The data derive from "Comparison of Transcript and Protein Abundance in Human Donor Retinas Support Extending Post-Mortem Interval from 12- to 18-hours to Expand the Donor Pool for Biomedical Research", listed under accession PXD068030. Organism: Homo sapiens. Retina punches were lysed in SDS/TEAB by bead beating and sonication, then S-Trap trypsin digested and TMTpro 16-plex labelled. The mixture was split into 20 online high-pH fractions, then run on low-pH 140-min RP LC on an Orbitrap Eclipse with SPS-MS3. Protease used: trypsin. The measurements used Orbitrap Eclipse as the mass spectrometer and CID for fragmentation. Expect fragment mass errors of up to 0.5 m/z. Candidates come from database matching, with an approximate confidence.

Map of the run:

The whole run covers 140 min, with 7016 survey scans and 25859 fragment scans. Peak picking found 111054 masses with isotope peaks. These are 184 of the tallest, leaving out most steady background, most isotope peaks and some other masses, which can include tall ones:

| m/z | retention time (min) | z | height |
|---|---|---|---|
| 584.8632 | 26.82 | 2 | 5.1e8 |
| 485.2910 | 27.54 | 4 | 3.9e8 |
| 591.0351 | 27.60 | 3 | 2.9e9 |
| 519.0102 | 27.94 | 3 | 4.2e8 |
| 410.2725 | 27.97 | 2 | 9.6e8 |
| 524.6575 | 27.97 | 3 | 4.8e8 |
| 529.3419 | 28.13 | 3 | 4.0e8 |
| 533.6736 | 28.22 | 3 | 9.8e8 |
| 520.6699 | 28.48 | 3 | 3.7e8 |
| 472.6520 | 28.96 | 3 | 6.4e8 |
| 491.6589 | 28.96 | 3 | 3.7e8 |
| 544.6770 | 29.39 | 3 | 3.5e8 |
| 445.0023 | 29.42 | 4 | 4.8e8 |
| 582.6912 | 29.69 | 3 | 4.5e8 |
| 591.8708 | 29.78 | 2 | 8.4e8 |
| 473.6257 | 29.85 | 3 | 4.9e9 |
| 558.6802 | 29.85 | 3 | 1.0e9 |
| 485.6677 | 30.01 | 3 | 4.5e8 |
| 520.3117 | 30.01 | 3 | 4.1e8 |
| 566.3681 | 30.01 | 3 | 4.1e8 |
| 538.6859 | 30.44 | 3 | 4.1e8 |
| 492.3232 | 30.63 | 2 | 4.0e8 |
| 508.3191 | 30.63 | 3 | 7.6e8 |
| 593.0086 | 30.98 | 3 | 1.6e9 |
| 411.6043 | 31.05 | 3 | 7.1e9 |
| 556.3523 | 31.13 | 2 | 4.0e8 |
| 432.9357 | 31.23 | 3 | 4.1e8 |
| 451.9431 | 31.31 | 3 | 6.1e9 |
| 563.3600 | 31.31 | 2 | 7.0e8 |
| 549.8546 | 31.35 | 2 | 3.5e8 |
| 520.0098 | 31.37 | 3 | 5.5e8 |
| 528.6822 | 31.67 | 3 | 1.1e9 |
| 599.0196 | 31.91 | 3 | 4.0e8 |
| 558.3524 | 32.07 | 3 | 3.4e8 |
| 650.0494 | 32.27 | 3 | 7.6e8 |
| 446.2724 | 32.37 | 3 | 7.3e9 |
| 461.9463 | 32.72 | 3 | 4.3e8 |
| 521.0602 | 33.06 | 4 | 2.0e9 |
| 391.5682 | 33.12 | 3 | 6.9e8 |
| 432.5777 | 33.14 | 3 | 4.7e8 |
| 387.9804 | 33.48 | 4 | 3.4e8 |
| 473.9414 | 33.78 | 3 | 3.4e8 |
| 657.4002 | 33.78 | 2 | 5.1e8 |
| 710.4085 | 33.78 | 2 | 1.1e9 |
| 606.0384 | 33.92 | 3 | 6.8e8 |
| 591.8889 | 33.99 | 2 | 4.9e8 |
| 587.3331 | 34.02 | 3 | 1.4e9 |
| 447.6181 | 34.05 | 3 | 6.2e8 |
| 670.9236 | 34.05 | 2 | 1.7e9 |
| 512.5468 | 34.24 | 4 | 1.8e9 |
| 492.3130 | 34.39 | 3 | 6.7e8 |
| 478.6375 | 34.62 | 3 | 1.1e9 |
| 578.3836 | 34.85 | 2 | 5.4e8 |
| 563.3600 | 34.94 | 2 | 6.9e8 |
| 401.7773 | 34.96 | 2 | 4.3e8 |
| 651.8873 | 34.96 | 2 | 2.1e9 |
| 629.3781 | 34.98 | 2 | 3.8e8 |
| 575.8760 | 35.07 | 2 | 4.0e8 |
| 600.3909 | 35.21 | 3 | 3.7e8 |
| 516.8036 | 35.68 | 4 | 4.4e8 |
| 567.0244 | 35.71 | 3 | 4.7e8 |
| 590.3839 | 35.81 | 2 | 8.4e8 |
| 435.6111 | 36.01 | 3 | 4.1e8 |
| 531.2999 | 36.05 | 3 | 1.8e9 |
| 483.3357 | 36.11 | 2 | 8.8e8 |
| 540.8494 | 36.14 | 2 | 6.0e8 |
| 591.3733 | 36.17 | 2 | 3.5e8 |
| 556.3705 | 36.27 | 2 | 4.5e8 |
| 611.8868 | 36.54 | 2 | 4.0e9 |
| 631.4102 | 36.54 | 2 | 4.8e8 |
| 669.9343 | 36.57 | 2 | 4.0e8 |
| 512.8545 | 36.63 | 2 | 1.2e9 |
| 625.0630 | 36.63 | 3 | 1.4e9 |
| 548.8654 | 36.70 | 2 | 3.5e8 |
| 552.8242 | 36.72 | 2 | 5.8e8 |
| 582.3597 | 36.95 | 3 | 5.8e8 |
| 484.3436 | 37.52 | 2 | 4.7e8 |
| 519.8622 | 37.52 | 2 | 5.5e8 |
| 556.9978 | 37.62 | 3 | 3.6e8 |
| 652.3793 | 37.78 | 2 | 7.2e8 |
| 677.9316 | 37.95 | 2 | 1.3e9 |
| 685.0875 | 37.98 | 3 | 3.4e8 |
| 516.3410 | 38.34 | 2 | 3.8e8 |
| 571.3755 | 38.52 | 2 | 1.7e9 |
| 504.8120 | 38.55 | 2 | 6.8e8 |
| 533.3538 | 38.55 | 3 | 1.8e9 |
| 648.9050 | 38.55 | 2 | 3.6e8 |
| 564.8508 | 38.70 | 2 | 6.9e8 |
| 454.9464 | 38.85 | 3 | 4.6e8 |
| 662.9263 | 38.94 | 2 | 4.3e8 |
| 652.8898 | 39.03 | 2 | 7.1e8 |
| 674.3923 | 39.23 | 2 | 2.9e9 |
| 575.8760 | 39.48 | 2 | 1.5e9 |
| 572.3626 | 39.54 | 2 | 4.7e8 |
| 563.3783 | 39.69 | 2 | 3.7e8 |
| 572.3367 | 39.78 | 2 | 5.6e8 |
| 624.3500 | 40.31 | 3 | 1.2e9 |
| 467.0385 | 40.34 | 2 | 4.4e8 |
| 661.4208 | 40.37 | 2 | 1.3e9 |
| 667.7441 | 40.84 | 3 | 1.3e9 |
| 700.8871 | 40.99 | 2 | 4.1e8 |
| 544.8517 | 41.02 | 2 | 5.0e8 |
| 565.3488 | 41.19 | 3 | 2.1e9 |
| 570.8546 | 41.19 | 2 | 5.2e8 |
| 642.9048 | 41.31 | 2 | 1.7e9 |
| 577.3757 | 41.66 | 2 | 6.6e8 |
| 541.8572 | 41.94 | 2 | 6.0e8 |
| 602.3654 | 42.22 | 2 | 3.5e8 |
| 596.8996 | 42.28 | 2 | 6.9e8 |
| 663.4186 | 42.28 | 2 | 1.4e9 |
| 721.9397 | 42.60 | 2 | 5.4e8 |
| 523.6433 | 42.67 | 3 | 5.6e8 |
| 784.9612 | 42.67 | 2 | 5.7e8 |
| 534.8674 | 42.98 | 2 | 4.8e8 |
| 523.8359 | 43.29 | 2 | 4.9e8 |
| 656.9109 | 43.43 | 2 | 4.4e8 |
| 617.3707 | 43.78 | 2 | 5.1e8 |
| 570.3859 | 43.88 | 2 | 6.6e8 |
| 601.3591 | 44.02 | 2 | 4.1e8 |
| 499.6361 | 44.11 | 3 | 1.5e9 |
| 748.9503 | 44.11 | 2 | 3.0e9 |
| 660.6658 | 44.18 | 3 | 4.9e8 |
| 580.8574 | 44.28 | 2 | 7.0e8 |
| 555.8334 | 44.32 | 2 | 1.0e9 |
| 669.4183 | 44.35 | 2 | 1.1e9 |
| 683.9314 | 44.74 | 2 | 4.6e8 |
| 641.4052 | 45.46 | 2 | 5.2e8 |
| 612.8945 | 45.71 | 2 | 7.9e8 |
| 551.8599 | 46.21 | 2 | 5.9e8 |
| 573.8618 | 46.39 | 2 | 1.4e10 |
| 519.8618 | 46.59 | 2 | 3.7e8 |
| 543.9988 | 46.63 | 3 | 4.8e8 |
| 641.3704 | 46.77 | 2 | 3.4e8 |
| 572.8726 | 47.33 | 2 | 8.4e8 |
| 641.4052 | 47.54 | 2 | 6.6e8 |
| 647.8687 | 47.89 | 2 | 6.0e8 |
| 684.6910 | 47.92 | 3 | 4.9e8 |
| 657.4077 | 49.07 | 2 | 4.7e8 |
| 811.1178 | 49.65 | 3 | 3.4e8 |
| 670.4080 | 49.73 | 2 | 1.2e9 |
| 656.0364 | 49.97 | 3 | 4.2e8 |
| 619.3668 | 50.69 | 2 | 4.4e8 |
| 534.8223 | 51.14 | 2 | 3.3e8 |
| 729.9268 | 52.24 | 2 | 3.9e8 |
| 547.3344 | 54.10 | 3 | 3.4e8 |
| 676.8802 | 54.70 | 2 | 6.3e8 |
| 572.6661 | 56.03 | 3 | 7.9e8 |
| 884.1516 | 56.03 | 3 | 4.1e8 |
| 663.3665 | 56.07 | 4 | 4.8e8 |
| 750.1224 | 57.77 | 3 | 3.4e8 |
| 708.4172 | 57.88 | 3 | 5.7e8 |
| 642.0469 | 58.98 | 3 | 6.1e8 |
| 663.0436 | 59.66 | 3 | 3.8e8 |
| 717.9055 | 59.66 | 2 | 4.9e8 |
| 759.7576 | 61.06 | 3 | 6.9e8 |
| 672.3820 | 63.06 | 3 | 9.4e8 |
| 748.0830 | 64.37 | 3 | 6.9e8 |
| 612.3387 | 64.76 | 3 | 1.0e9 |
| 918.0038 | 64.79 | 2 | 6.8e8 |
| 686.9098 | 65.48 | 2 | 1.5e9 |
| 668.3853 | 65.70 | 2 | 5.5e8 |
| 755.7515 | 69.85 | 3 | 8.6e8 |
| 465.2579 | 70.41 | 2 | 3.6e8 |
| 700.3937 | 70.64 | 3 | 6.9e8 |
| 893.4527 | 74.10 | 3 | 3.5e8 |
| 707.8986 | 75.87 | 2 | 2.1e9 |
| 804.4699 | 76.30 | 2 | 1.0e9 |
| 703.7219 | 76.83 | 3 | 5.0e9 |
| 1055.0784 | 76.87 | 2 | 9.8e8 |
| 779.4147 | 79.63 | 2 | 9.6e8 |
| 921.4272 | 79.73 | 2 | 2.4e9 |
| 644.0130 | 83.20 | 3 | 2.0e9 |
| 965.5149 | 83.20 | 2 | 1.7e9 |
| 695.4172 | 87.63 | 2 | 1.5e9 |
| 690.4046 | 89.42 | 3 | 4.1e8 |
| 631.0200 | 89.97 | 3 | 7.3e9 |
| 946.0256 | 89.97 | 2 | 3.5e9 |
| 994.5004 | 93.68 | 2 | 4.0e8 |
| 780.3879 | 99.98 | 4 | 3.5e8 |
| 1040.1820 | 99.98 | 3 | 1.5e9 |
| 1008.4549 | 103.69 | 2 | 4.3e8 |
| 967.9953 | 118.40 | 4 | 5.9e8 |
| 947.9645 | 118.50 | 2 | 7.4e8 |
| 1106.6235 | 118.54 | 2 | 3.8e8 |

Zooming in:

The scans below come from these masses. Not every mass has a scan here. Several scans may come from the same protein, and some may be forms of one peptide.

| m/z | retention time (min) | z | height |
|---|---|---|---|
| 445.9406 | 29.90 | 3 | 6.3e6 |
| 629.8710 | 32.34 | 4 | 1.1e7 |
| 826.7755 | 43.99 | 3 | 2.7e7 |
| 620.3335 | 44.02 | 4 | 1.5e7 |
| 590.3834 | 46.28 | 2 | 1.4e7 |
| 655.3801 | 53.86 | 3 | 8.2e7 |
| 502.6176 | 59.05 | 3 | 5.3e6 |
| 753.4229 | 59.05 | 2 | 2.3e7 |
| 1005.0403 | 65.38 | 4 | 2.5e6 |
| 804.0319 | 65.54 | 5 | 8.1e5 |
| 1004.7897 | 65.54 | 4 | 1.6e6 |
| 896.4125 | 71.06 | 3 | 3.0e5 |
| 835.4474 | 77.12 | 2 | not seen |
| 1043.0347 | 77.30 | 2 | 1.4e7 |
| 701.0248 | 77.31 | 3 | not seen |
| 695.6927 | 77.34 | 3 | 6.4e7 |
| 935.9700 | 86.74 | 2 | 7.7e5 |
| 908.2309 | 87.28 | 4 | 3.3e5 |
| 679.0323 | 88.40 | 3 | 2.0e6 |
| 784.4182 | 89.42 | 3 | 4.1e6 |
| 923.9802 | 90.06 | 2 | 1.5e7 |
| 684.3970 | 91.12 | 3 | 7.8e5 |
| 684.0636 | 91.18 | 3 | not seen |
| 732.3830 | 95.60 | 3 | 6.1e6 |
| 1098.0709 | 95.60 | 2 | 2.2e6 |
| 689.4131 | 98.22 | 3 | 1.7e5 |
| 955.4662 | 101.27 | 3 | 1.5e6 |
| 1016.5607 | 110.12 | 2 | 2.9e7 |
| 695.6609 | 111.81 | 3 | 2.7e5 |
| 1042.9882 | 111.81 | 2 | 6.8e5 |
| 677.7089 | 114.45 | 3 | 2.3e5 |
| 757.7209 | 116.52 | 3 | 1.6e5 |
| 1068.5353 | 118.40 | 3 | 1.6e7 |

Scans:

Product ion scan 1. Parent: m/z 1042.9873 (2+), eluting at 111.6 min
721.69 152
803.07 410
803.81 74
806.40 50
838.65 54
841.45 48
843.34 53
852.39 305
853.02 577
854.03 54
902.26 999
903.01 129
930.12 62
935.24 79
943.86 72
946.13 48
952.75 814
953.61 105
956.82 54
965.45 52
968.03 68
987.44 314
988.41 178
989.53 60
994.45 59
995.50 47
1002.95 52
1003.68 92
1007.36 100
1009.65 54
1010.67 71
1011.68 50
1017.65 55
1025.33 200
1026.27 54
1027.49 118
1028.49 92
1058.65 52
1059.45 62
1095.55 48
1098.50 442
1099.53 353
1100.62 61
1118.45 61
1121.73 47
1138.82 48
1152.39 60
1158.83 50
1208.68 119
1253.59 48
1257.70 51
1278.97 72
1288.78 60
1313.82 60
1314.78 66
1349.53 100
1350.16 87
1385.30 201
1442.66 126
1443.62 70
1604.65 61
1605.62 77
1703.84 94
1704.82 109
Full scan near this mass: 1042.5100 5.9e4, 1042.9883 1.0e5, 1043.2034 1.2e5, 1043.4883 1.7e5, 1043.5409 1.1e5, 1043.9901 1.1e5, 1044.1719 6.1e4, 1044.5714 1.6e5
Peak identities: 841.45 -> b(4), 987.44 -> y(8), 988.41 -> y(8) iso1, 1009.65 -> b(5)-18, 1027.49 -> b(5), 1028.49 -> b(5) iso1, 1058.65 -> y(9), 1098.50 -> b(6), 1099.53 -> b(6) iso1, 1604.65 -> b(10), 1703.84 -> b(11), 1704.82 -> b(11) iso1
Peptide call: [+304.2071]-EFEMWAPDMYVVTY (prob. 90%)
Source protein: Chromodomain-helicase-DNA-binding protein 4 (CHD4, Q14839)

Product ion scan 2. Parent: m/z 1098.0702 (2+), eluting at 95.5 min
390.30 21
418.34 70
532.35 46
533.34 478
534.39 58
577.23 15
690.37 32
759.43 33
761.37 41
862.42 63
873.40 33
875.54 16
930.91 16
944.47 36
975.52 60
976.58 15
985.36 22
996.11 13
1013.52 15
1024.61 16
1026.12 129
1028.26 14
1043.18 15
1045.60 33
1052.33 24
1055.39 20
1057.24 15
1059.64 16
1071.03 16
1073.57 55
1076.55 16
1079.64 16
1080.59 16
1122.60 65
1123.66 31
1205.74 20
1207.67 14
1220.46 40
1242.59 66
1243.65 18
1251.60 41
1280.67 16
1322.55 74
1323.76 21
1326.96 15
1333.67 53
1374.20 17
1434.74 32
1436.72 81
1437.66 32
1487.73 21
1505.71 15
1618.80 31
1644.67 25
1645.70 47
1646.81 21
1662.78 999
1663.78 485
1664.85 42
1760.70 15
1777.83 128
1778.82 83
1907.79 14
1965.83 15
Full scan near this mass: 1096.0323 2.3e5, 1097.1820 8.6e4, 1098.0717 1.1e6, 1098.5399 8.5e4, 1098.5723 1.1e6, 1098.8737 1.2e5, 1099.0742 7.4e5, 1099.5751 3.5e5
Peak identities: 390.30 -> a(1), 418.34 -> b(1), 533.34 -> b(2), 534.39 -> b(2) iso1, 577.23 -> y(4), 690.37 -> y(5), 759.43 -> b(4), 761.37 -> y(6), 862.42 -> y(7), 873.40 -> b(5), 944.47 -> b(6), 975.52 -> y(8), 976.58 -> y(8) iso1, 1045.60 -> a(7), 1055.39 -> b(7)-18, 1073.57 -> b(7), 1122.60 -> y(9), 1123.66 -> y(9) iso1, 1220.46 -> b(8), 1251.60 -> y(10), 1322.55 -> y(11), 1333.67 -> b(9), 1434.74 -> b(10), 1436.72 -> y(12), 1437.66 -> y(12) iso1, 1487.73 -> b(11)-18, 1618.80 -> b(12), 1644.67 -> y(14)-18, 1645.70 -> y(14)-17, 1646.81 -> y(14)-17 iso1, 1662.78 -> y(14), 1663.78 -> y(14) iso1, 1777.83 -> y(15)
Peptide call: [+304.2071]-IDPENAEFLTALC[+57.0215]ELR (prob. 99%)
Source protein: Interferon-induced protein with tetratricopeptide repeats 5 (IFIT5, Q13325)

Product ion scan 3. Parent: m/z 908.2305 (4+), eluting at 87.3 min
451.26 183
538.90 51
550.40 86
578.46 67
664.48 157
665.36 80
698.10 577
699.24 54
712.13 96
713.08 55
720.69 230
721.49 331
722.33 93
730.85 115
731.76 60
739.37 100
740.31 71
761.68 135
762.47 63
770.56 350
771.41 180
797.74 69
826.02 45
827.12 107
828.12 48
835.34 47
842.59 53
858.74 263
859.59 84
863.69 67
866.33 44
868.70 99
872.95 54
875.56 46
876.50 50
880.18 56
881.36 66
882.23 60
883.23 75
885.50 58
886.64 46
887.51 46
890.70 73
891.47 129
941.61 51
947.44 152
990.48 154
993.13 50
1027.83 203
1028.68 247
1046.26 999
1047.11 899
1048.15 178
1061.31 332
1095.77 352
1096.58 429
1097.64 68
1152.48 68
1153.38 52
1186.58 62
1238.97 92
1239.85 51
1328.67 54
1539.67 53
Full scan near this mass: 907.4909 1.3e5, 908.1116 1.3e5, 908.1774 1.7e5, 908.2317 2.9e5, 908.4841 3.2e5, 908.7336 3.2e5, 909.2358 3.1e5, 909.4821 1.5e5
Peak identities: 451.26 -> y(1), 664.48 -> b(9)^2, 698.10 -> y(16)^3, 730.85 -> y(17)^3, 739.37 -> b(4), 770.56 -> b(11)^2, 827.12 -> y(12)^2, 868.70 -> y(21)^3, 875.56 -> b(13)^2, 881.36 -> b(5)-18, 891.47 -> y(13)^2, 1046.26 -> y(16)^2, 1095.77 -> y(17)^2, 1539.67 -> b(11)
Peptide call: [+304.2071]-YASIC[+57.0215]QQN[+0.9840]GIVPIVEPEILPDGDHDLK[+304.2071] (prob. 80%); alternatively anything else (prob. 20%)
Source protein: Fructose-bisphosphate aldolase C (ALDOC, P09972) (or a close relative), if the peptide is right

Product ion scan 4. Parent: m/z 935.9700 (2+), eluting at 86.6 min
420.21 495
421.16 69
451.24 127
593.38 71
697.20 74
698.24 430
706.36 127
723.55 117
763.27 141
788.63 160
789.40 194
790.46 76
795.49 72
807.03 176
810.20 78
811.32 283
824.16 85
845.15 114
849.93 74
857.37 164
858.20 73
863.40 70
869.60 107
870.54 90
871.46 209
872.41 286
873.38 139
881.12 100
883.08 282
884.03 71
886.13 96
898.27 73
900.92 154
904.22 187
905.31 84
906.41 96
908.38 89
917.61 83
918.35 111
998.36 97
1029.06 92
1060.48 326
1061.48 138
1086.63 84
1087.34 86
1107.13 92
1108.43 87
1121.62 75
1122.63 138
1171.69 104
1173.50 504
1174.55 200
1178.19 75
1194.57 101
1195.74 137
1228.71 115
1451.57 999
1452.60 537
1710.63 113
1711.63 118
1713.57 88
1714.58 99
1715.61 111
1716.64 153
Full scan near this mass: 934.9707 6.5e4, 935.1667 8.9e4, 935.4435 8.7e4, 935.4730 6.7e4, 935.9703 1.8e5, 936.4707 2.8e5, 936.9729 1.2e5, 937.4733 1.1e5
Peak identities: 420.21 -> b(1), 421.16 -> b(1) iso1, 698.24 -> b(3), 763.27 -> y(6), 811.32 -> b(4), 908.38 -> b(5), 1060.48 -> y(9), 1061.48 -> y(9) iso1, 1108.43 -> b(7), 1173.50 -> y(10), 1174.55 -> y(10) iso1, 1451.57 -> y(12), 1452.60 -> y(12) iso1
Peptide call: [+304.2071]-N[+0.9840]YDIPAEMTGLWR (prob. 45%); alternatively anything else (prob. 55%)
Source protein: Chloride intracellular channel protein 5 (CLIC5, Q9NZA1), if the peptide is right

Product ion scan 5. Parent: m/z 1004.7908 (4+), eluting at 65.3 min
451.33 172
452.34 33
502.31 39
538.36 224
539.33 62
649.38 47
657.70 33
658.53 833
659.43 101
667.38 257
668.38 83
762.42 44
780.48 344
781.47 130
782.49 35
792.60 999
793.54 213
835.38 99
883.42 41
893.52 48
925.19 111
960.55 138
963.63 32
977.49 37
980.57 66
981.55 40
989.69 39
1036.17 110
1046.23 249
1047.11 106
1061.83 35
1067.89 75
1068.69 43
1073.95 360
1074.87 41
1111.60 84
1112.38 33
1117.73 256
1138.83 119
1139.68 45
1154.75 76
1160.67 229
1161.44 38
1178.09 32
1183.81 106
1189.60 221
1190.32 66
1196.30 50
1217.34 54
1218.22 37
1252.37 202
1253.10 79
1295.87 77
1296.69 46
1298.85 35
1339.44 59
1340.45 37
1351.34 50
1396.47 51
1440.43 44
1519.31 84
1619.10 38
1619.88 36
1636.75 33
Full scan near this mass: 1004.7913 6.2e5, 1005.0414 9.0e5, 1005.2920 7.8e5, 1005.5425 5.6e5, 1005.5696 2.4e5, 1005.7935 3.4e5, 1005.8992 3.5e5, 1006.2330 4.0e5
Peak identities: 451.33 -> y(1), 452.34 -> y(1) iso1, 538.36 -> y(2), 539.33 -> y(2) iso1, 649.38 -> y(3)-18, 658.53 -> b(6)^2, 667.38 -> y(3), 668.38 -> y(3) iso1, 762.42 -> y(4)-18, 780.48 -> y(4), 781.47 -> y(4) iso1, 792.60 -> b(9)^2, 883.42 -> b(5), 893.52 -> y(5), 925.19 -> b(12)^2, 980.57 -> y(6), 981.55 -> y(6) iso1, 989.69 -> b(13)^2, 1046.23 -> b(14)^2, 1138.83 -> b(16)^2, 1217.34 -> y(21)^2, 1252.37 -> b(18)^2, 1295.87 -> b(19)^2, 1339.44 -> b(20)^2, 1351.34 -> y(24)^2, 1396.47 -> b(21)^2
Peptide call: [+304.2071]-TGQEYK[+304.2071]PGNPPAEIGQNISSNSSASILESK[+304.2071] (prob. 99%)
Source protein: Bifunctional glutamate/proline--tRNA ligase (EPRS1, P07814)

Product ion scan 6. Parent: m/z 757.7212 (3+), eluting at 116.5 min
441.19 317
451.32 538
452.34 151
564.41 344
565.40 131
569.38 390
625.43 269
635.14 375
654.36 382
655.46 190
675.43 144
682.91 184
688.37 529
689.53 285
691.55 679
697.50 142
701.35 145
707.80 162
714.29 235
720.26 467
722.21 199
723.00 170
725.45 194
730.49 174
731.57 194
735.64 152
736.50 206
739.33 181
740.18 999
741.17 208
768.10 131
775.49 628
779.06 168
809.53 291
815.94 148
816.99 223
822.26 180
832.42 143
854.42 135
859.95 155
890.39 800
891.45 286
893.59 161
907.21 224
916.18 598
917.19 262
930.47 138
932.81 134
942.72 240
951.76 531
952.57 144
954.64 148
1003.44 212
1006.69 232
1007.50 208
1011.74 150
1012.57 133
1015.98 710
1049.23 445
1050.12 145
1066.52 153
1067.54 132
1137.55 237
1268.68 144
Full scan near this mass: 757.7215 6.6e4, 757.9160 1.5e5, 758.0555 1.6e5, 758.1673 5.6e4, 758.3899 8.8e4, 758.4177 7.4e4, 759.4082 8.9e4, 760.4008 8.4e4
Peak identities: 441.19 -> b(4), 569.38 -> b(11)^2, 635.14 -> b(12)^2, 654.36 -> b(6), 655.46 -> b(6) iso1, 688.37 -> y(6), 689.53 -> y(6) iso1, 691.55 -> b(13)^2, 775.49 -> y(7), 809.53 -> y(15)^2, 890.39 -> y(8), 891.45 -> y(8) iso1, 916.18 -> y(17)^2, 951.76 -> y(18)^2, 1003.44 -> y(9), 1015.98 -> y(19)^2, 1049.23 -> b(20)^2, 1066.52 -> b(10), 1137.55 -> b(11), 1268.68 -> b(12)
Peptide call: [+42.0106]-AQQANVGELLAMLDSPM[+15.9949]LGVR (prob. 99%)
Source protein: Hamartin (TSC1, Q92574)

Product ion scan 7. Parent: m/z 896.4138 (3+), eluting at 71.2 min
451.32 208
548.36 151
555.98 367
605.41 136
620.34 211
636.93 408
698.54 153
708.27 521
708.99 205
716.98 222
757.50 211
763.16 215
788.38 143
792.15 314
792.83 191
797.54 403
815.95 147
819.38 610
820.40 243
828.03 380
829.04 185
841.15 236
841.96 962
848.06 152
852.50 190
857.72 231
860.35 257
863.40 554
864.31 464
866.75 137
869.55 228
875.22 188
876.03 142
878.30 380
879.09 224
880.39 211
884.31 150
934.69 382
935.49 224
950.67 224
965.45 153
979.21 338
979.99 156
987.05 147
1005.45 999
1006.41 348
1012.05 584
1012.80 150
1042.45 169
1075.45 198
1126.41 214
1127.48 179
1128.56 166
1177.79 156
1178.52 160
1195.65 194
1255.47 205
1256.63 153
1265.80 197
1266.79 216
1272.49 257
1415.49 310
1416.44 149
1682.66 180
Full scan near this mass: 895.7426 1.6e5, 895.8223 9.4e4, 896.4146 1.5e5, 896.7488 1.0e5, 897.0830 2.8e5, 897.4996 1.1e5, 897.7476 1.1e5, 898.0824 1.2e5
Peak identities: 620.34 -> b(2), 636.93 -> y(13)^2, 716.98 -> y(14)^2, 792.15 -> b(10)^2, 819.38 -> y(9), 820.40 -> y(9) iso1, 841.96 -> b(11)^2, 880.39 -> b(4), 934.69 -> b(12)^2, 1005.45 -> y(10), 1006.41 -> y(10) iso1, 1012.05 -> b(14)-18^2, 1178.52 -> b(18)^2, 1255.47 -> b(7), 1256.63 -> b(7) iso1, 1272.49 -> y(13), 1415.49 -> b(8), 1416.44 -> b(8) iso1, 1682.66 -> b(11)
Peptide call: [+304.2071]-EWPYC[+57.0215]SQC[+57.0215]PAVWN[+0.9840]GSGAVSAR (prob. 85%); alternatively anything else (prob. 15%)
Source protein: Syntaxin-binding protein 3 (STXBP3, O00186)

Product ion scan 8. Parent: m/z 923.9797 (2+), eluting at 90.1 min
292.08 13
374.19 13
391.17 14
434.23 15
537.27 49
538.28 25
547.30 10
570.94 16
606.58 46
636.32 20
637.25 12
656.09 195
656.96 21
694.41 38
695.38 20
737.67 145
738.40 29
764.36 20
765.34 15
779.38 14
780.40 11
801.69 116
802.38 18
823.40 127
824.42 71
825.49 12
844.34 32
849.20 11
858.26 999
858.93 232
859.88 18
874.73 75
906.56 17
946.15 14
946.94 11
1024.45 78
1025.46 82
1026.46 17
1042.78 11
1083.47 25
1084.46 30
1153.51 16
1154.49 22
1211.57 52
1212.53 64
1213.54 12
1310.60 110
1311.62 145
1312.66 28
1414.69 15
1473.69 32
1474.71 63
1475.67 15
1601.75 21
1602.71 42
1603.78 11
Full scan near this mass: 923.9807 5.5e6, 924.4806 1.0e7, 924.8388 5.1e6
Peak identities: 374.19 -> y(3), 434.23 -> b(1), 537.27 -> y(4), 547.30 -> b(2), 636.32 -> y(5), 694.41 -> b(3), 695.38 -> b(3) iso1, 823.40 -> b(4), 824.42 -> b(4) iso1, 1024.45 -> y(9), 1083.47 -> b(6), 1211.57 -> b(8), 1310.60 -> b(9), 1473.69 -> b(10), 1601.75 -> b(11)
Peptide call: [+304.2071]-ELFEPYGAVYQIN (prob. 90%)
Source protein: CUGBP Elav-like family member 2 (CELF2, O95319)

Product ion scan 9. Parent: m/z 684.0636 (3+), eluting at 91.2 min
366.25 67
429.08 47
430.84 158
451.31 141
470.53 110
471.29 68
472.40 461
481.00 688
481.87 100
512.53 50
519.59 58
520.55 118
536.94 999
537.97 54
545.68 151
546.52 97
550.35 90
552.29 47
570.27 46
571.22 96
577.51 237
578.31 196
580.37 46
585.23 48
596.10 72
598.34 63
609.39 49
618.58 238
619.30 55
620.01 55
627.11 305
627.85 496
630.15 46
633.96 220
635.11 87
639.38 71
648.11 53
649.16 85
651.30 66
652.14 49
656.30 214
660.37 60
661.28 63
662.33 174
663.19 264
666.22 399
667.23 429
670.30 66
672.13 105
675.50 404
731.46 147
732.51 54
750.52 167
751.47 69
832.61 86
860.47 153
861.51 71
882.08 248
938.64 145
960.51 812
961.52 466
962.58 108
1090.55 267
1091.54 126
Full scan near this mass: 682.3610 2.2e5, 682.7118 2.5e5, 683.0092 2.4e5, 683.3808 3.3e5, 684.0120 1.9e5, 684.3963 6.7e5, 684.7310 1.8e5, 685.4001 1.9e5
Peak identities: 430.84 -> b(5)^2, 481.00 -> y(8)^2, 536.94 -> b(7)-18^2, 545.68 -> b(7)^2 or y(9)^2, 550.35 -> y(4), 660.37 -> y(11)^2, 661.28 -> y(5)-18, 662.33 -> y(5)-17, 731.46 -> b(4), 732.51 -> b(4) iso1, 750.52 -> y(6), 751.47 -> y(6) iso1, 832.61 -> b(12)^2, 860.47 -> b(5), 861.51 -> b(5) iso1, 882.08 -> b(13)^2, 938.64 -> b(14)^2, 960.51 -> y(8), 1090.55 -> b(7), 1091.54 -> b(7) iso1
Peptide call: [+304.2071]-VTLIETEPLAEYVIR (prob. 99%)
Source protein: Receptor-type tyrosine-protein phosphatase T (PTPRT, O14522)

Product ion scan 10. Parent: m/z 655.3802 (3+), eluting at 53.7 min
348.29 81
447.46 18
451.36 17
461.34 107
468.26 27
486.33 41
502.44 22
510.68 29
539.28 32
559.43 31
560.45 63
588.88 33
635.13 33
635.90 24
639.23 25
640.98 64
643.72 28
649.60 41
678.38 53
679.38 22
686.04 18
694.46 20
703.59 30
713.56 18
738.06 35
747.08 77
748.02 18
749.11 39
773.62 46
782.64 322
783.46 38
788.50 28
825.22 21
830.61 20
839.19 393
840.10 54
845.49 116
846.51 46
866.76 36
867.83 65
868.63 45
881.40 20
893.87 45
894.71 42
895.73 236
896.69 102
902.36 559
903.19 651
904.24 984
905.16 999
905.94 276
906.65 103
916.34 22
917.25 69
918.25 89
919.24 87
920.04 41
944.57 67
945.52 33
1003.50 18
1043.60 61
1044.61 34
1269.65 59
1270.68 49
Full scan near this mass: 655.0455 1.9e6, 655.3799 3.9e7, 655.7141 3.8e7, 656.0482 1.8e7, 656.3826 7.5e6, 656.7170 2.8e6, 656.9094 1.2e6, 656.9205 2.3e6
Peak identities: no assignments
Peptide call: no confident match

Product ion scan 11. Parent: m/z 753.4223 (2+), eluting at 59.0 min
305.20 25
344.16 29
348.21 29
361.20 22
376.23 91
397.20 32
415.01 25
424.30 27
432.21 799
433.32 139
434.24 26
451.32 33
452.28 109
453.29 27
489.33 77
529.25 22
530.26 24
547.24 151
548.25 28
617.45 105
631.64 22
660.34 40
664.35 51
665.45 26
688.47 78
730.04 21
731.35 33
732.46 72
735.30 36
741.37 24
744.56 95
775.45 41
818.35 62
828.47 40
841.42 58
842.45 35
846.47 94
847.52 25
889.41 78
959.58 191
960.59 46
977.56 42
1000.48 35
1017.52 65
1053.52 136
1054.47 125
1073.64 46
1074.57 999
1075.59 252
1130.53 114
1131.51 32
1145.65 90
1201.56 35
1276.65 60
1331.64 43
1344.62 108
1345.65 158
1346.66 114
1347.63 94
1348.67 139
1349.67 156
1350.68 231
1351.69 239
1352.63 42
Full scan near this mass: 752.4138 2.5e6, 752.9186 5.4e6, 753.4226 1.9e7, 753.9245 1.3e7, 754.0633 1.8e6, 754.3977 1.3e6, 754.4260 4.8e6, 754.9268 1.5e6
Peak identities: 344.16 -> y(2)-17, 348.21 -> a(1), 361.20 -> y(2), 376.23 -> b(1), 432.21 -> y(3), 433.32 -> y(3) iso1, 489.33 -> b(2), 529.25 -> y(4)-18, 530.26 -> y(4)-17, 547.24 -> y(4), 548.25 -> y(4) iso1, 617.45 -> b(3), 688.47 -> b(4), 731.35 -> y(6), 744.56 -> prec-18^2, 775.45 -> b(5), 818.35 -> y(7), 828.47 -> b(6)-18, 846.47 -> b(6), 847.52 -> b(6) iso1, 889.41 -> y(8), 959.58 -> b(7), 960.59 -> b(7) iso1, 1000.48 -> y(9)-17, 1017.52 -> y(9), 1074.57 -> b(8), 1075.59 -> b(8) iso1, 1130.53 -> y(10), 1131.51 -> y(10) iso1, 1145.65 -> b(9), 1331.64 -> b(10)
Peptide call: [+304.2071]-ALQASALN[+0.9840]AWR (prob. 99%)
Source protein: Fructose-bisphosphate aldolase C (ALDOC, P09972)

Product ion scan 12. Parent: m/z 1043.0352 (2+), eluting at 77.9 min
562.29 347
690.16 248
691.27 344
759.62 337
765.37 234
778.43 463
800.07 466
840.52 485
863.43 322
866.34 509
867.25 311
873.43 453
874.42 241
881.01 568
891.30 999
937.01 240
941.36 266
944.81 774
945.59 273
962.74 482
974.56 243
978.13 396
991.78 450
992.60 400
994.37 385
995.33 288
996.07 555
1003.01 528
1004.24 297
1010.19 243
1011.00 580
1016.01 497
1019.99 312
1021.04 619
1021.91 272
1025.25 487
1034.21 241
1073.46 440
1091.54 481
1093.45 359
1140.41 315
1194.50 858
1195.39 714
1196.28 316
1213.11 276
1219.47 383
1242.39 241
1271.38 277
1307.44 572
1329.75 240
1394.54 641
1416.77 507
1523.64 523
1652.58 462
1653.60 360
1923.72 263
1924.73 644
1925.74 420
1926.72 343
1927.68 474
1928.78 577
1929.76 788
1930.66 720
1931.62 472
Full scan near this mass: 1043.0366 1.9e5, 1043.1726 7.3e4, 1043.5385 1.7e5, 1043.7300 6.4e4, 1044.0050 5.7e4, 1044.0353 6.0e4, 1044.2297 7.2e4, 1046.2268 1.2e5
Peak identities: 562.29 -> b(2), 691.27 -> b(3), 765.37 -> y(6), 778.43 -> b(4), 866.34 -> y(7), 867.25 -> y(7) iso1, 873.43 -> b(5)-18, 891.30 -> b(5), 974.56 -> b(6)-18, 994.37 -> y(8), 995.33 -> y(8) iso1, 1034.21 -> prec-18^2, 1073.46 -> b(7)-18, 1091.54 -> b(7), 1093.45 -> y(9), 1194.50 -> y(10), 1195.39 -> y(10) iso1, 1219.47 -> b(8), 1307.44 -> y(11), 1394.54 -> y(12), 1523.64 -> y(13), 1652.58 -> y(14), 1653.60 -> y(14) iso1
Peptide call: [+304.2071]-QEESITVQTMMNTLR (prob. 99%)
Source protein: Secernin-1 (SCRN1, Q12765)

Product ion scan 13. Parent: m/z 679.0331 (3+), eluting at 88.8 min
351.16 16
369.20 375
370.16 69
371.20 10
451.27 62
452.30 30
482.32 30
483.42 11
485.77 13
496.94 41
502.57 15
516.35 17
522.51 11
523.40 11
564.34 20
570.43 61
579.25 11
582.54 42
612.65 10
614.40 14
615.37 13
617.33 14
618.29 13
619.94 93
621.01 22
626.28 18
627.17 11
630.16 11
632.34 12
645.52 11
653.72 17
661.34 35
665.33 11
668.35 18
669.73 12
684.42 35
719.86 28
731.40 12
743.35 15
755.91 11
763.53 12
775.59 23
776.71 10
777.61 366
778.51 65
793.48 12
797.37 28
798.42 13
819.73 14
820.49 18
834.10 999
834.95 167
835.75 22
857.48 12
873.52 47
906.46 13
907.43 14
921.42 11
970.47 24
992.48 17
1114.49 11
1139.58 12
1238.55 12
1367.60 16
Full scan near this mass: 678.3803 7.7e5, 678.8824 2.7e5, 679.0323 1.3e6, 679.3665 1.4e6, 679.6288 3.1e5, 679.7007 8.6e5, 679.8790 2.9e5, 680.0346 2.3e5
Peak identities: 369.20 -> y(3), 370.16 -> y(3) iso1, 482.32 -> y(4), 483.42 -> y(4) iso1, 496.94 -> b(7)^2, 570.43 -> b(8)^2, 619.94 -> b(9)^2, 684.42 -> b(10)^2, 777.61 -> b(11)^2, 797.37 -> y(6), 798.42 -> y(6) iso1, 834.10 -> b(12)^2, 873.52 -> b(13)-18^2
Peptide call: [+304.2071]-DVSDTVAFVEWIPPR (prob. 90%)
Source protein: Tenascin-R (TNR, Q92752)

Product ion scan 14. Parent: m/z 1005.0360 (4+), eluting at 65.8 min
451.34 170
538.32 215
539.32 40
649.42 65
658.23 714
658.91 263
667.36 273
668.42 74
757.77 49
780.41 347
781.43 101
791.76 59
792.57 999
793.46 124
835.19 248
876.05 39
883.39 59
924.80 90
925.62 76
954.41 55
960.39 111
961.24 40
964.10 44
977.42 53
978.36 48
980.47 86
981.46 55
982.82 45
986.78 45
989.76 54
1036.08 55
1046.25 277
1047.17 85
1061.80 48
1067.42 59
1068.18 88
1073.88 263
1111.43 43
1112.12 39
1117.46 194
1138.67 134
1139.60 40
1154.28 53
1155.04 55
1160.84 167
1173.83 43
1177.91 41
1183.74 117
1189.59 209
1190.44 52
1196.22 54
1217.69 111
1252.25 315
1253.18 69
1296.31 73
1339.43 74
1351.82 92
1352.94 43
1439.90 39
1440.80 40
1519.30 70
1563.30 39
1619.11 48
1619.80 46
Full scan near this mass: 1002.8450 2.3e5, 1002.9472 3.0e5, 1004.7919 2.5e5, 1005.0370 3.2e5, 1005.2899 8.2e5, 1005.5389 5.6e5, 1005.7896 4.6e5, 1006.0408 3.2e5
Peak identities: 451.34 -> y(1), 538.32 -> y(2), 539.32 -> y(2) iso1, 658.23 -> b(6)^2, 667.36 -> y(3), 668.42 -> y(3) iso1, 780.41 -> y(4), 781.43 -> y(4) iso1, 792.57 -> b(9)^2, 883.39 -> b(5), 924.80 -> b(12)^2, 964.10 -> y(16)^2, 980.47 -> y(6), 981.46 -> y(6) iso1, 1046.25 -> b(14)^2, 1138.67 -> y(8), 1139.60 -> y(8) iso1, 1196.22 -> b(17)^2, 1217.69 -> y(21)^2, 1252.25 -> b(18)^2, 1296.31 -> b(19)^2, 1351.82 -> y(24)^2, 1519.30 -> b(24)^2
Peptide call: [+304.2071]-TGQEYK[+304.2071]PGNPPAEIGQN[+0.9840]ISSNSSASILESK[+304.2071] (prob. 50%); alternatively [+304.2071]-TGQEYK[+304.2071]PGNPPAEIGQNISSN[+0.9840]SSASILESK[+304.2071] (prob. 20%); alternatively [+304.2071]-TGQEYK[+304.2071]PGNPPAEIGQ[+0.9840]NISSNSSASILESK[+304.2071] (prob. 10%); alternatively [+304.2071]-TGQEYK[+304.2071]PGN[+0.9840]PPAEIGQNISSNSSASILESK[+304.2071] (prob. 5%); alternatively anything else (prob. 15%)
Source protein: Bifunctional glutamate/proline--tRNA ligase (EPRS1, P07814), if the peptide is right

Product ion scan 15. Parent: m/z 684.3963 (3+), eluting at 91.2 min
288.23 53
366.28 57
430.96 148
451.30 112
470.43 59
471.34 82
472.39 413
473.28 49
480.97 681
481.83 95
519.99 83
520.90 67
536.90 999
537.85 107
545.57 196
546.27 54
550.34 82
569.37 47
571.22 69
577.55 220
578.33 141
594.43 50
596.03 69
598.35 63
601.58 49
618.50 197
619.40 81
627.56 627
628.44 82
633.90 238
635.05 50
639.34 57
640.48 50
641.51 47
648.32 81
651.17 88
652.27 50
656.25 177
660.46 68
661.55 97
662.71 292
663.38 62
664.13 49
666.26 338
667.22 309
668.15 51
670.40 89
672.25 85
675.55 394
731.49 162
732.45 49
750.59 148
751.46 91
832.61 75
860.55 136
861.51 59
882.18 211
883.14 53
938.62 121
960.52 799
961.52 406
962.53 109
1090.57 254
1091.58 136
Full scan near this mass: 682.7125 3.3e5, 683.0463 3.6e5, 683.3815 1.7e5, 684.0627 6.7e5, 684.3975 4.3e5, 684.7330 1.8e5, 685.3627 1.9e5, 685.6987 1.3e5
Peak identities: 288.23 -> y(2), 430.96 -> b(5)^2, 480.97 -> y(8)^2, 545.57 -> y(9)^2, 550.34 -> y(4), 594.43 -> b(8)^2, 596.03 -> y(10)^2, 618.50 -> b(3), 619.40 -> b(3) iso1, 651.17 -> b(9)^2, 660.46 -> y(11)^2, 731.49 -> b(4), 750.59 -> y(6), 751.46 -> y(6) iso1, 860.55 -> b(5), 861.51 -> b(5) iso1, 882.18 -> b(13)^2, 938.62 -> b(14)^2, 960.52 -> y(8), 1090.57 -> b(7), 1091.58 -> b(7) iso1
Peptide call: [+304.2071]-VTLIETEPLAEYVIR selected as M+1 (prob. 99%)
Source protein: Receptor-type tyrosine-protein phosphatase T (PTPRT, O14522)

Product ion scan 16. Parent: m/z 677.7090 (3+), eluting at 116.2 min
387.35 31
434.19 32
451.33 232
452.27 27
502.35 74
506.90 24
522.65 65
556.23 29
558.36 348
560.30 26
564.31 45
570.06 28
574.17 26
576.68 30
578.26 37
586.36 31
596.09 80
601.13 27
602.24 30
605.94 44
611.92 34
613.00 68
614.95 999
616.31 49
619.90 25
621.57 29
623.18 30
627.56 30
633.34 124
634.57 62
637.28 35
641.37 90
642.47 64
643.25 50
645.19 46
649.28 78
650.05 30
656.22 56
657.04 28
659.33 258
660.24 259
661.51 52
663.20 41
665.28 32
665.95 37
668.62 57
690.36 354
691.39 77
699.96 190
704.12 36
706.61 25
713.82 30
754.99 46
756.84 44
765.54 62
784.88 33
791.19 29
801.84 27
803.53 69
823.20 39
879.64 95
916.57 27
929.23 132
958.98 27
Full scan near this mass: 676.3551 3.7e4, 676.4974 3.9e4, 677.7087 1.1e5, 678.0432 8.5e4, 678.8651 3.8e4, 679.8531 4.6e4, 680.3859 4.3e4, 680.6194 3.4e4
Peak identities: 387.35 -> y(3), 434.19 -> b(1), 502.35 -> y(4), 558.36 -> b(8)^2, 614.95 -> b(9)^2, 633.34 -> y(5), 690.36 -> y(6), 691.39 -> y(6) iso1, 699.96 -> b(11)^2, 803.53 -> y(7), 879.64 -> b(14)^2, 916.57 -> y(8), 929.23 -> b(15)^2
Peptide call: [+304.2071]-EPAAEIEALLGMDLVR (prob. 99%)
Source protein: Secernin-1 (SCRN1, Q12765)

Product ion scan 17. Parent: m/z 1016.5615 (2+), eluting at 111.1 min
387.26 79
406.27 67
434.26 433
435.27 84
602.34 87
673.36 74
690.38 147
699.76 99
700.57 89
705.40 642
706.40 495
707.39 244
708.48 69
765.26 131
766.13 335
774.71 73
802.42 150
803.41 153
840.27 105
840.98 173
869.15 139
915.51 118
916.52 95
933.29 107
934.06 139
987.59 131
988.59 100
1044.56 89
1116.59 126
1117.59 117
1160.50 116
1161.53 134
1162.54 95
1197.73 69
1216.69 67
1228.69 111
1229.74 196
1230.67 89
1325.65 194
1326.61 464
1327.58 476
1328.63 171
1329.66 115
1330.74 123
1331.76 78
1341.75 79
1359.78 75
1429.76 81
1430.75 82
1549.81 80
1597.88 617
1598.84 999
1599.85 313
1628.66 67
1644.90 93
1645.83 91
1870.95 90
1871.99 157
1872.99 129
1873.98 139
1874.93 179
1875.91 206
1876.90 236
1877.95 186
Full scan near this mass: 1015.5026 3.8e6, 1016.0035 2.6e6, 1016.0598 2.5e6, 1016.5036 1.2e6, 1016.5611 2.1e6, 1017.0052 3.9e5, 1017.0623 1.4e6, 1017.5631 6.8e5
Peak identities: 387.26 -> y(3), 406.27 -> a(1), 434.26 -> b(1), 435.27 -> b(1) iso1, 602.34 -> b(3), 690.38 -> y(6), 802.42 -> b(5), 803.41 -> y(7), 915.51 -> b(6), 916.52 -> y(8), 987.59 -> y(9), 988.59 -> y(9) iso1, 1044.56 -> b(7), 1116.59 -> y(10), 1228.69 -> b(9), 1229.74 -> y(11), 1230.67 -> y(11) iso1, 1429.76 -> y(13), 1430.75 -> y(13) iso1, 1597.88 -> y(15), 1644.90 -> b(13), 1645.83 -> b(13) iso1
Peptide call: [+304.2071]-EPAAEIEALLGMDLVR selected as M+1 (prob. 99%)
Source protein: Secernin-1 (SCRN1, Q12765)

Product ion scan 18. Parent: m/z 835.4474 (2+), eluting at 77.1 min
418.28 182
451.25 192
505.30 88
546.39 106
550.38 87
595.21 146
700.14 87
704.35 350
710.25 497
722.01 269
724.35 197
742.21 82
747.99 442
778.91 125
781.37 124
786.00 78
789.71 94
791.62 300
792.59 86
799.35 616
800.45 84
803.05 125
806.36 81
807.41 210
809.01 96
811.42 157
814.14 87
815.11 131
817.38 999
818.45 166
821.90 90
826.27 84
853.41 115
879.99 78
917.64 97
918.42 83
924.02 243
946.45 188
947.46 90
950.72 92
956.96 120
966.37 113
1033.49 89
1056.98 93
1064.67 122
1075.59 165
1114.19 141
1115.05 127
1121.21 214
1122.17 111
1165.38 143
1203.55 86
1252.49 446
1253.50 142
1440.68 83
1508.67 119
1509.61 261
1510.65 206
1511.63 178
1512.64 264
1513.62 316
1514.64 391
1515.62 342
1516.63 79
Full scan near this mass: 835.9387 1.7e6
Peak identities: 418.28 -> b(1), 505.30 -> b(2), 595.21 -> y(4), 704.35 -> b(4), 724.35 -> y(5), 799.35 -> b(5)-18, 817.38 -> b(5), 818.45 -> b(5) iso1, 826.27 -> prec-18^2, 853.41 -> y(6), 946.45 -> b(6), 947.46 -> b(6) iso1, 966.37 -> y(7), 1075.59 -> b(7), 1165.38 -> y(9), 1252.49 -> y(10), 1253.50 -> y(10) iso1
Peptide call: [+304.2071]-LSAQIEEC[+57.0215]IFR (prob. 99%)
Source protein: Transcription elongation factor A protein 2 (TCEA2, Q15560)

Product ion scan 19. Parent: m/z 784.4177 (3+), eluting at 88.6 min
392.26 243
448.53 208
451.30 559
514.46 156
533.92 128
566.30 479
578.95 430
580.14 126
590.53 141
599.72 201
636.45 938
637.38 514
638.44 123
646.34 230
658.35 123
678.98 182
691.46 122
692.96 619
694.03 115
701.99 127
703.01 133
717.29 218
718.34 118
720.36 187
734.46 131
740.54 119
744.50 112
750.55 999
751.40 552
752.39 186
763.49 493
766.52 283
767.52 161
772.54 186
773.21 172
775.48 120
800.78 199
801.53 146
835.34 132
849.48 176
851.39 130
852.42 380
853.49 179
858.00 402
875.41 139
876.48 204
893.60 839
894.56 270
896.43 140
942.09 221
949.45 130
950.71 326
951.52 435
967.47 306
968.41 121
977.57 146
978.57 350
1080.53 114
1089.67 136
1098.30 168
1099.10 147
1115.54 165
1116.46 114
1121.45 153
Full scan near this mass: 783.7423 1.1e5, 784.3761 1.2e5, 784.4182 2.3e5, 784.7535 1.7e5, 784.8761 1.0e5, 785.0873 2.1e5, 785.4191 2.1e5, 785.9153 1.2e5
Peak identities: 392.26 -> b(4)^2, 451.30 -> y(1), 514.46 -> b(6)^2, 566.30 -> y(2), 578.95 -> b(7)^2, 636.45 -> b(8)^2, 637.38 -> y(3), 638.44 -> y(3) iso1, 646.34 -> b(3), 692.96 -> b(9)^2, 750.55 -> b(10)^2, 751.40 -> y(4), 752.39 -> y(4) iso1, 852.42 -> y(5), 858.00 -> b(12)^2, 893.60 -> b(13)^2, 896.43 -> b(5), 942.09 -> b(14)-18^2, 949.45 -> y(6)-18, 950.71 -> b(14)^2, 967.47 -> y(6), 968.41 -> y(6) iso1, 1080.53 -> y(7)
Peptide call: [+304.2071]-VIEHIMEDLDTNADK[+304.2071] (prob. 99%)
Source protein: Protein S100-A9 (S100A9, P06702)

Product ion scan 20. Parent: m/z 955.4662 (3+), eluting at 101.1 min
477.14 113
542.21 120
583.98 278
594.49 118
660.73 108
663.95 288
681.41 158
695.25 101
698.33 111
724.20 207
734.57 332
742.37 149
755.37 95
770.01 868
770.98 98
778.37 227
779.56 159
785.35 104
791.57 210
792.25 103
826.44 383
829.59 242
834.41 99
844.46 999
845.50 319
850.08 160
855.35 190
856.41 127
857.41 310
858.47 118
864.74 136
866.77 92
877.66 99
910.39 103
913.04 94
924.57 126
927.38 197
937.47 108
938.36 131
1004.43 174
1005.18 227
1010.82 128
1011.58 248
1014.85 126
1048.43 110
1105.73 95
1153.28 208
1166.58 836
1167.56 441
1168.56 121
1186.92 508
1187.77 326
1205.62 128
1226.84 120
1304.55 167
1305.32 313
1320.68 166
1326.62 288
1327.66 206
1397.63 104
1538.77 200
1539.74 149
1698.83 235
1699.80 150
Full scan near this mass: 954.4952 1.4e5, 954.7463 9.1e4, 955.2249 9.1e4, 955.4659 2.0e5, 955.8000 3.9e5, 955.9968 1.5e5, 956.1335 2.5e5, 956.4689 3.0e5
Peak identities: 542.21 -> y(5), 583.98 -> y(11)^2, 663.95 -> y(12)^2, 681.41 -> b(3), 734.57 -> b(9)^2, 742.37 -> y(7), 770.01 -> b(10)^2, 826.44 -> b(4)-18, 844.46 -> b(4), 845.50 -> b(4) iso1, 850.08 -> b(11)^2, 857.41 -> y(8), 858.47 -> y(8) iso1, 924.57 -> b(5)-17, 1004.43 -> b(14)^2, 1105.73 -> b(16)^2, 1153.28 -> b(17)-18^2, 1166.58 -> y(11), 1167.56 -> y(11) iso1, 1205.62 -> b(7), 1226.84 -> b(18)^2, 1304.55 -> b(20)^2, 1320.68 -> b(8), 1326.62 -> y(12), 1327.66 -> y(12) iso1, 1397.63 -> y(13), 1538.77 -> b(10), 1539.74 -> b(10) iso1, 1698.83 -> b(11), 1699.80 -> b(11) iso1
Peptide call: [+304.2071]-YNVYPTYDFAC[+57.0215]PIVDSIEGVTH (prob. 90%)
Source protein: Bifunctional glutamate/proline--tRNA ligase (EPRS1, P07814)

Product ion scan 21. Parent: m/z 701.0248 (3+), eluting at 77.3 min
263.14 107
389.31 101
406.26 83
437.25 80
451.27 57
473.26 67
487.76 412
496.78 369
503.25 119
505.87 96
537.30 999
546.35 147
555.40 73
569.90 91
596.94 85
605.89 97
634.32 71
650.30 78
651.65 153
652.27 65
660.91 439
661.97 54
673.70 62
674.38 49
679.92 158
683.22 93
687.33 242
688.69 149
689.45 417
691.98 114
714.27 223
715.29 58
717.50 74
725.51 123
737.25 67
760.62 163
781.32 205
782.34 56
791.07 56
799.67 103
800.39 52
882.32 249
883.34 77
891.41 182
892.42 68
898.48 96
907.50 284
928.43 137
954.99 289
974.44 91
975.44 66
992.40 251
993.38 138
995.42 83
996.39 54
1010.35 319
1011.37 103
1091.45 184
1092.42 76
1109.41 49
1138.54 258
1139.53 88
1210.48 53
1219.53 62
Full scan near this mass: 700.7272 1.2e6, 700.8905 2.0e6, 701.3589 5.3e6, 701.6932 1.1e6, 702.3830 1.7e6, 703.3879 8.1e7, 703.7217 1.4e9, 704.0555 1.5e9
Peak identities: 389.31 -> y(3), 496.78 -> b(6)^2 or y(8)-18^2, 503.25 -> y(4), 505.87 -> y(8)^2, 537.30 -> b(7)-18^2, 546.35 -> b(7)^2 or y(9)-18^2, 555.40 -> y(9)^2, 596.94 -> y(10)-18^2, 605.89 -> y(10)^2, 650.30 -> y(5), 660.91 -> b(9)^2, 717.50 -> b(10)-18^2, 781.32 -> y(6), 782.34 -> y(6) iso1, 799.67 -> b(11)^2, 882.32 -> y(7), 883.34 -> y(7) iso1, 891.41 -> b(5), 892.42 -> b(5) iso1, 898.48 -> b(13)-18^2, 907.50 -> b(13)^2, 954.99 -> b(14)-18^2, 974.44 -> b(6)-18, 992.40 -> b(6), 993.38 -> b(6) iso1, 1010.35 -> y(8), 1011.37 -> y(8) iso1, 1091.45 -> b(7) or y(9)-18, 1109.41 -> y(9), 1210.48 -> y(10), 1219.53 -> b(8)
Peptide call: [+304.2071]-QEESITVQTMM[+15.9949]NTLR (prob. 50%); alternatively [+304.2071]-QEESITVQTM[+15.9949]MNTLR (prob. 50%)
Source protein: Secernin-1 (SCRN1, Q12765)

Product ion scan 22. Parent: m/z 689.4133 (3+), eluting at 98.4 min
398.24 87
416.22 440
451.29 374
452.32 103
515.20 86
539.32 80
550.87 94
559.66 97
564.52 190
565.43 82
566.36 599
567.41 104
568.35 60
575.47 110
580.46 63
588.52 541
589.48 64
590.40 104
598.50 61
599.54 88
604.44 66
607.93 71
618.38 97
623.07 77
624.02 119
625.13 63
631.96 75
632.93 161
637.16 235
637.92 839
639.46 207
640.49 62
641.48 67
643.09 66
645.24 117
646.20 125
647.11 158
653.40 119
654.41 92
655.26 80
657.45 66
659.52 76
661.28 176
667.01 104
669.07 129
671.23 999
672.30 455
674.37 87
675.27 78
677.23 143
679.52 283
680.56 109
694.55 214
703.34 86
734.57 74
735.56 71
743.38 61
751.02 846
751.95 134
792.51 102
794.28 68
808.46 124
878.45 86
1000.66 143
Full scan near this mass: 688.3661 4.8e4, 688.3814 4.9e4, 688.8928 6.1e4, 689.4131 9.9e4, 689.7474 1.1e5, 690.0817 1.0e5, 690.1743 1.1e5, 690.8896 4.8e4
Peak identities: 451.29 -> y(1), 452.32 -> y(1) iso1, 539.32 -> y(7)^2, 566.36 -> y(2), 567.41 -> y(2) iso1, 588.52 -> b(8)^2, 637.92 -> b(9)^2, 679.52 -> y(3), 680.56 -> y(3) iso1, 694.55 -> b(10)^2, 751.02 -> b(11)^2, 792.51 -> y(4), 808.46 -> b(12)^2
Peptide call: [+304.2071]-ILTDIEEGVLIDK[+304.2071] (prob. 90%)
Source protein: Oxygen-regulated protein 1 (RP1, P56715)

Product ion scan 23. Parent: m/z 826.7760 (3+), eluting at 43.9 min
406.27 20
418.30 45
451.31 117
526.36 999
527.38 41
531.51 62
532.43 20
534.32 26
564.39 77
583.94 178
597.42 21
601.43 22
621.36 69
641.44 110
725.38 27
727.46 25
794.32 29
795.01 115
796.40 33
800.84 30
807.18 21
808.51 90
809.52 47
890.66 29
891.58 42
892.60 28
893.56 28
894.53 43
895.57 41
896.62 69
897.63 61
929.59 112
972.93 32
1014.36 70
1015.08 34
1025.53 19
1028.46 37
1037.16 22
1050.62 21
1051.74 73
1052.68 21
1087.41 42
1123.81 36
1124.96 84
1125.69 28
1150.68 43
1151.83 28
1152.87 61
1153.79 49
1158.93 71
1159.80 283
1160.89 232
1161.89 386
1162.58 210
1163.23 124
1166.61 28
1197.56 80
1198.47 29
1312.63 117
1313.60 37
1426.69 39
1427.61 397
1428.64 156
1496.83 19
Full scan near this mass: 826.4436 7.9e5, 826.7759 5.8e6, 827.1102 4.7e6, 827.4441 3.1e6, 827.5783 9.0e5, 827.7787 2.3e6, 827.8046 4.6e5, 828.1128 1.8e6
Peak identities: 406.27 -> b(1), 451.31 -> y(1), 526.36 -> y(4)^2, 534.32 -> b(2), 583.94 -> y(5)^2, 621.36 -> b(3), 641.44 -> y(6)^2, 727.46 -> y(8)^2, 929.59 -> y(11)^2, 972.93 -> y(12)^2, 1025.53 -> b(6), 1037.16 -> y(13)^2, 1051.74 -> y(4), 1052.68 -> y(4) iso1, 1197.56 -> b(8), 1198.47 -> b(8) iso1, 1312.63 -> b(9), 1313.60 -> b(9) iso1, 1427.61 -> b(10), 1428.64 -> b(10) iso1
Peptide call: [+304.2071]-TQSPC[+57.0215]FGDDDPAK[+304.2071]K[+304.2071] (prob. 99%)
Source protein: Secernin-1 (SCRN1, Q12765)

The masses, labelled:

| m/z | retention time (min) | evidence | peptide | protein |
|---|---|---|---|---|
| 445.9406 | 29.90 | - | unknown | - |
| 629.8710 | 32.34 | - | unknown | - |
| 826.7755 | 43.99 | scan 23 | [+304.2071]-TQSPC[+57.0215]FGDDDPAK[+304.2071]K[+304.2071] | SCRN1 |
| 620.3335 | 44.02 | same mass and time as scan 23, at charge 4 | [+304.2071]-TQSPC[+57.0215]FGDDDPAK[+304.2071]K[+304.2071] | SCRN1 |
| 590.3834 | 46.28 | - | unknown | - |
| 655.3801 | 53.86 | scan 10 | unknown | - |
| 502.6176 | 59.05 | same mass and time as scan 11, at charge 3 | [+304.2071]-ALQASALN[+0.9840]AWR | ALDOC |
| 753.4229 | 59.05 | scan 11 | [+304.2071]-ALQASALN[+0.9840]AWR | ALDOC |
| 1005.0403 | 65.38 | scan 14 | [+304.2071]-TGQEYK[+304.2071]PGNPPAEIGQN[+0.9840]ISSNSSASILESK[+304.2071] (only a guess) | EPRS1, if the peptide is right |
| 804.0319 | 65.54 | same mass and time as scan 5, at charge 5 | [+304.2071]-TGQEYK[+304.2071]PGNPPAEIGQNISSNSSASILESK[+304.2071] | EPRS1 |
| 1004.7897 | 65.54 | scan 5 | [+304.2071]-TGQEYK[+304.2071]PGNPPAEIGQNISSNSSASILESK[+304.2071] | EPRS1 |
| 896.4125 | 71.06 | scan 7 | [+304.2071]-EWPYC[+57.0215]SQC[+57.0215]PAVWN[+0.9840]GSGAVSAR | STXBP3 |
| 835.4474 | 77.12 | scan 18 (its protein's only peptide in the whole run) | [+304.2071]-LSAQIEEC[+57.0215]IFR | TCEA2 (rests on one peptide) |
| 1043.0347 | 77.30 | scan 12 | [+304.2071]-QEESITVQTMMNTLR | SCRN1 |
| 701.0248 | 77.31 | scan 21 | [+304.2071]-QEESITVQTMM[+15.9949]NTLR (site uncertain) | SCRN1 |
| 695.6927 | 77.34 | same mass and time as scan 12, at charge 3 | [+304.2071]-QEESITVQTMMNTLR | SCRN1 |
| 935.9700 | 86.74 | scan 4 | [+304.2071]-N[+0.9840]YDIPAEMTGLWR (only a guess) | CLIC5, if the peptide is right |
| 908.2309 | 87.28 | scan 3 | [+304.2071]-YASIC[+57.0215]QQN[+0.9840]GIVPIVEPEILPDGDHDLK[+304.2071] (uncertain) | ALDOC (or a close relative), if the peptide is right |
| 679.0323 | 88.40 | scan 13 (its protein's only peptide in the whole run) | [+304.2071]-DVSDTVAFVEWIPPR | TNR (rests on one peptide) |
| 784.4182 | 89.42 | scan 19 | [+304.2071]-VIEHIMEDLDTNADK[+304.2071] | S100A9 |
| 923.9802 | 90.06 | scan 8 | [+304.2071]-ELFEPYGAVYQIN | CELF2 |
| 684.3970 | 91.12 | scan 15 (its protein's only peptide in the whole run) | [+304.2071]-VTLIETEPLAEYVIR selected as M+1 | PTPRT (rests on one peptide) |
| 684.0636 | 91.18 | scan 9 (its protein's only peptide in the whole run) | [+304.2071]-VTLIETEPLAEYVIR | PTPRT (rests on one peptide) |
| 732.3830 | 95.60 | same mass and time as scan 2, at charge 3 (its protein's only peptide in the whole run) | [+304.2071]-IDPENAEFLTALC[+57.0215]ELR | IFIT5 (rests on one peptide) |
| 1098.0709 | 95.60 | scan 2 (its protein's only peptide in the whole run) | [+304.2071]-IDPENAEFLTALC[+57.0215]ELR | IFIT5 (rests on one peptide) |
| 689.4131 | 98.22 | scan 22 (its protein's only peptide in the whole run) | [+304.2071]-ILTDIEEGVLIDK[+304.2071] | RP1 (rests on one peptide) |
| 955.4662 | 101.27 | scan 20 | [+304.2071]-YNVYPTYDFAC[+57.0215]PIVDSIEGVTH | EPRS1 |
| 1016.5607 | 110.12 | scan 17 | [+304.2071]-EPAAEIEALLGMDLVR selected as M+1 | SCRN1 |
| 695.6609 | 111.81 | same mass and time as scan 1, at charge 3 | [+304.2071]-EFEMWAPDMYVVTY | CHD4 |
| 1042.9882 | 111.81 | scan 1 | [+304.2071]-EFEMWAPDMYVVTY | CHD4 |
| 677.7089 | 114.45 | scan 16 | [+304.2071]-EPAAEIEALLGMDLVR | SCRN1 |
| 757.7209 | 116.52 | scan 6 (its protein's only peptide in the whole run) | [+42.0106]-AQQANVGELLAMLDSPM[+15.9949]LGVR | TSC1 (rests on one peptide) |
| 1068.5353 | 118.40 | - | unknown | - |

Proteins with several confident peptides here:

- Scans 5 and 20: 2 peptides of Bifunctional glutamate/proline--tRNA ligase (EPRS1, P07814). These scans cover residues 371-392 and 795-824 of its 1512 residues. Scan 14 may belong here too.
- Scans 12, 16, 17, 21 and 23: 3 peptides of Secernin-1 (SCRN1, Q12765). These scans cover residues 99-114, 245-259 and 320-333 of its 414 residues.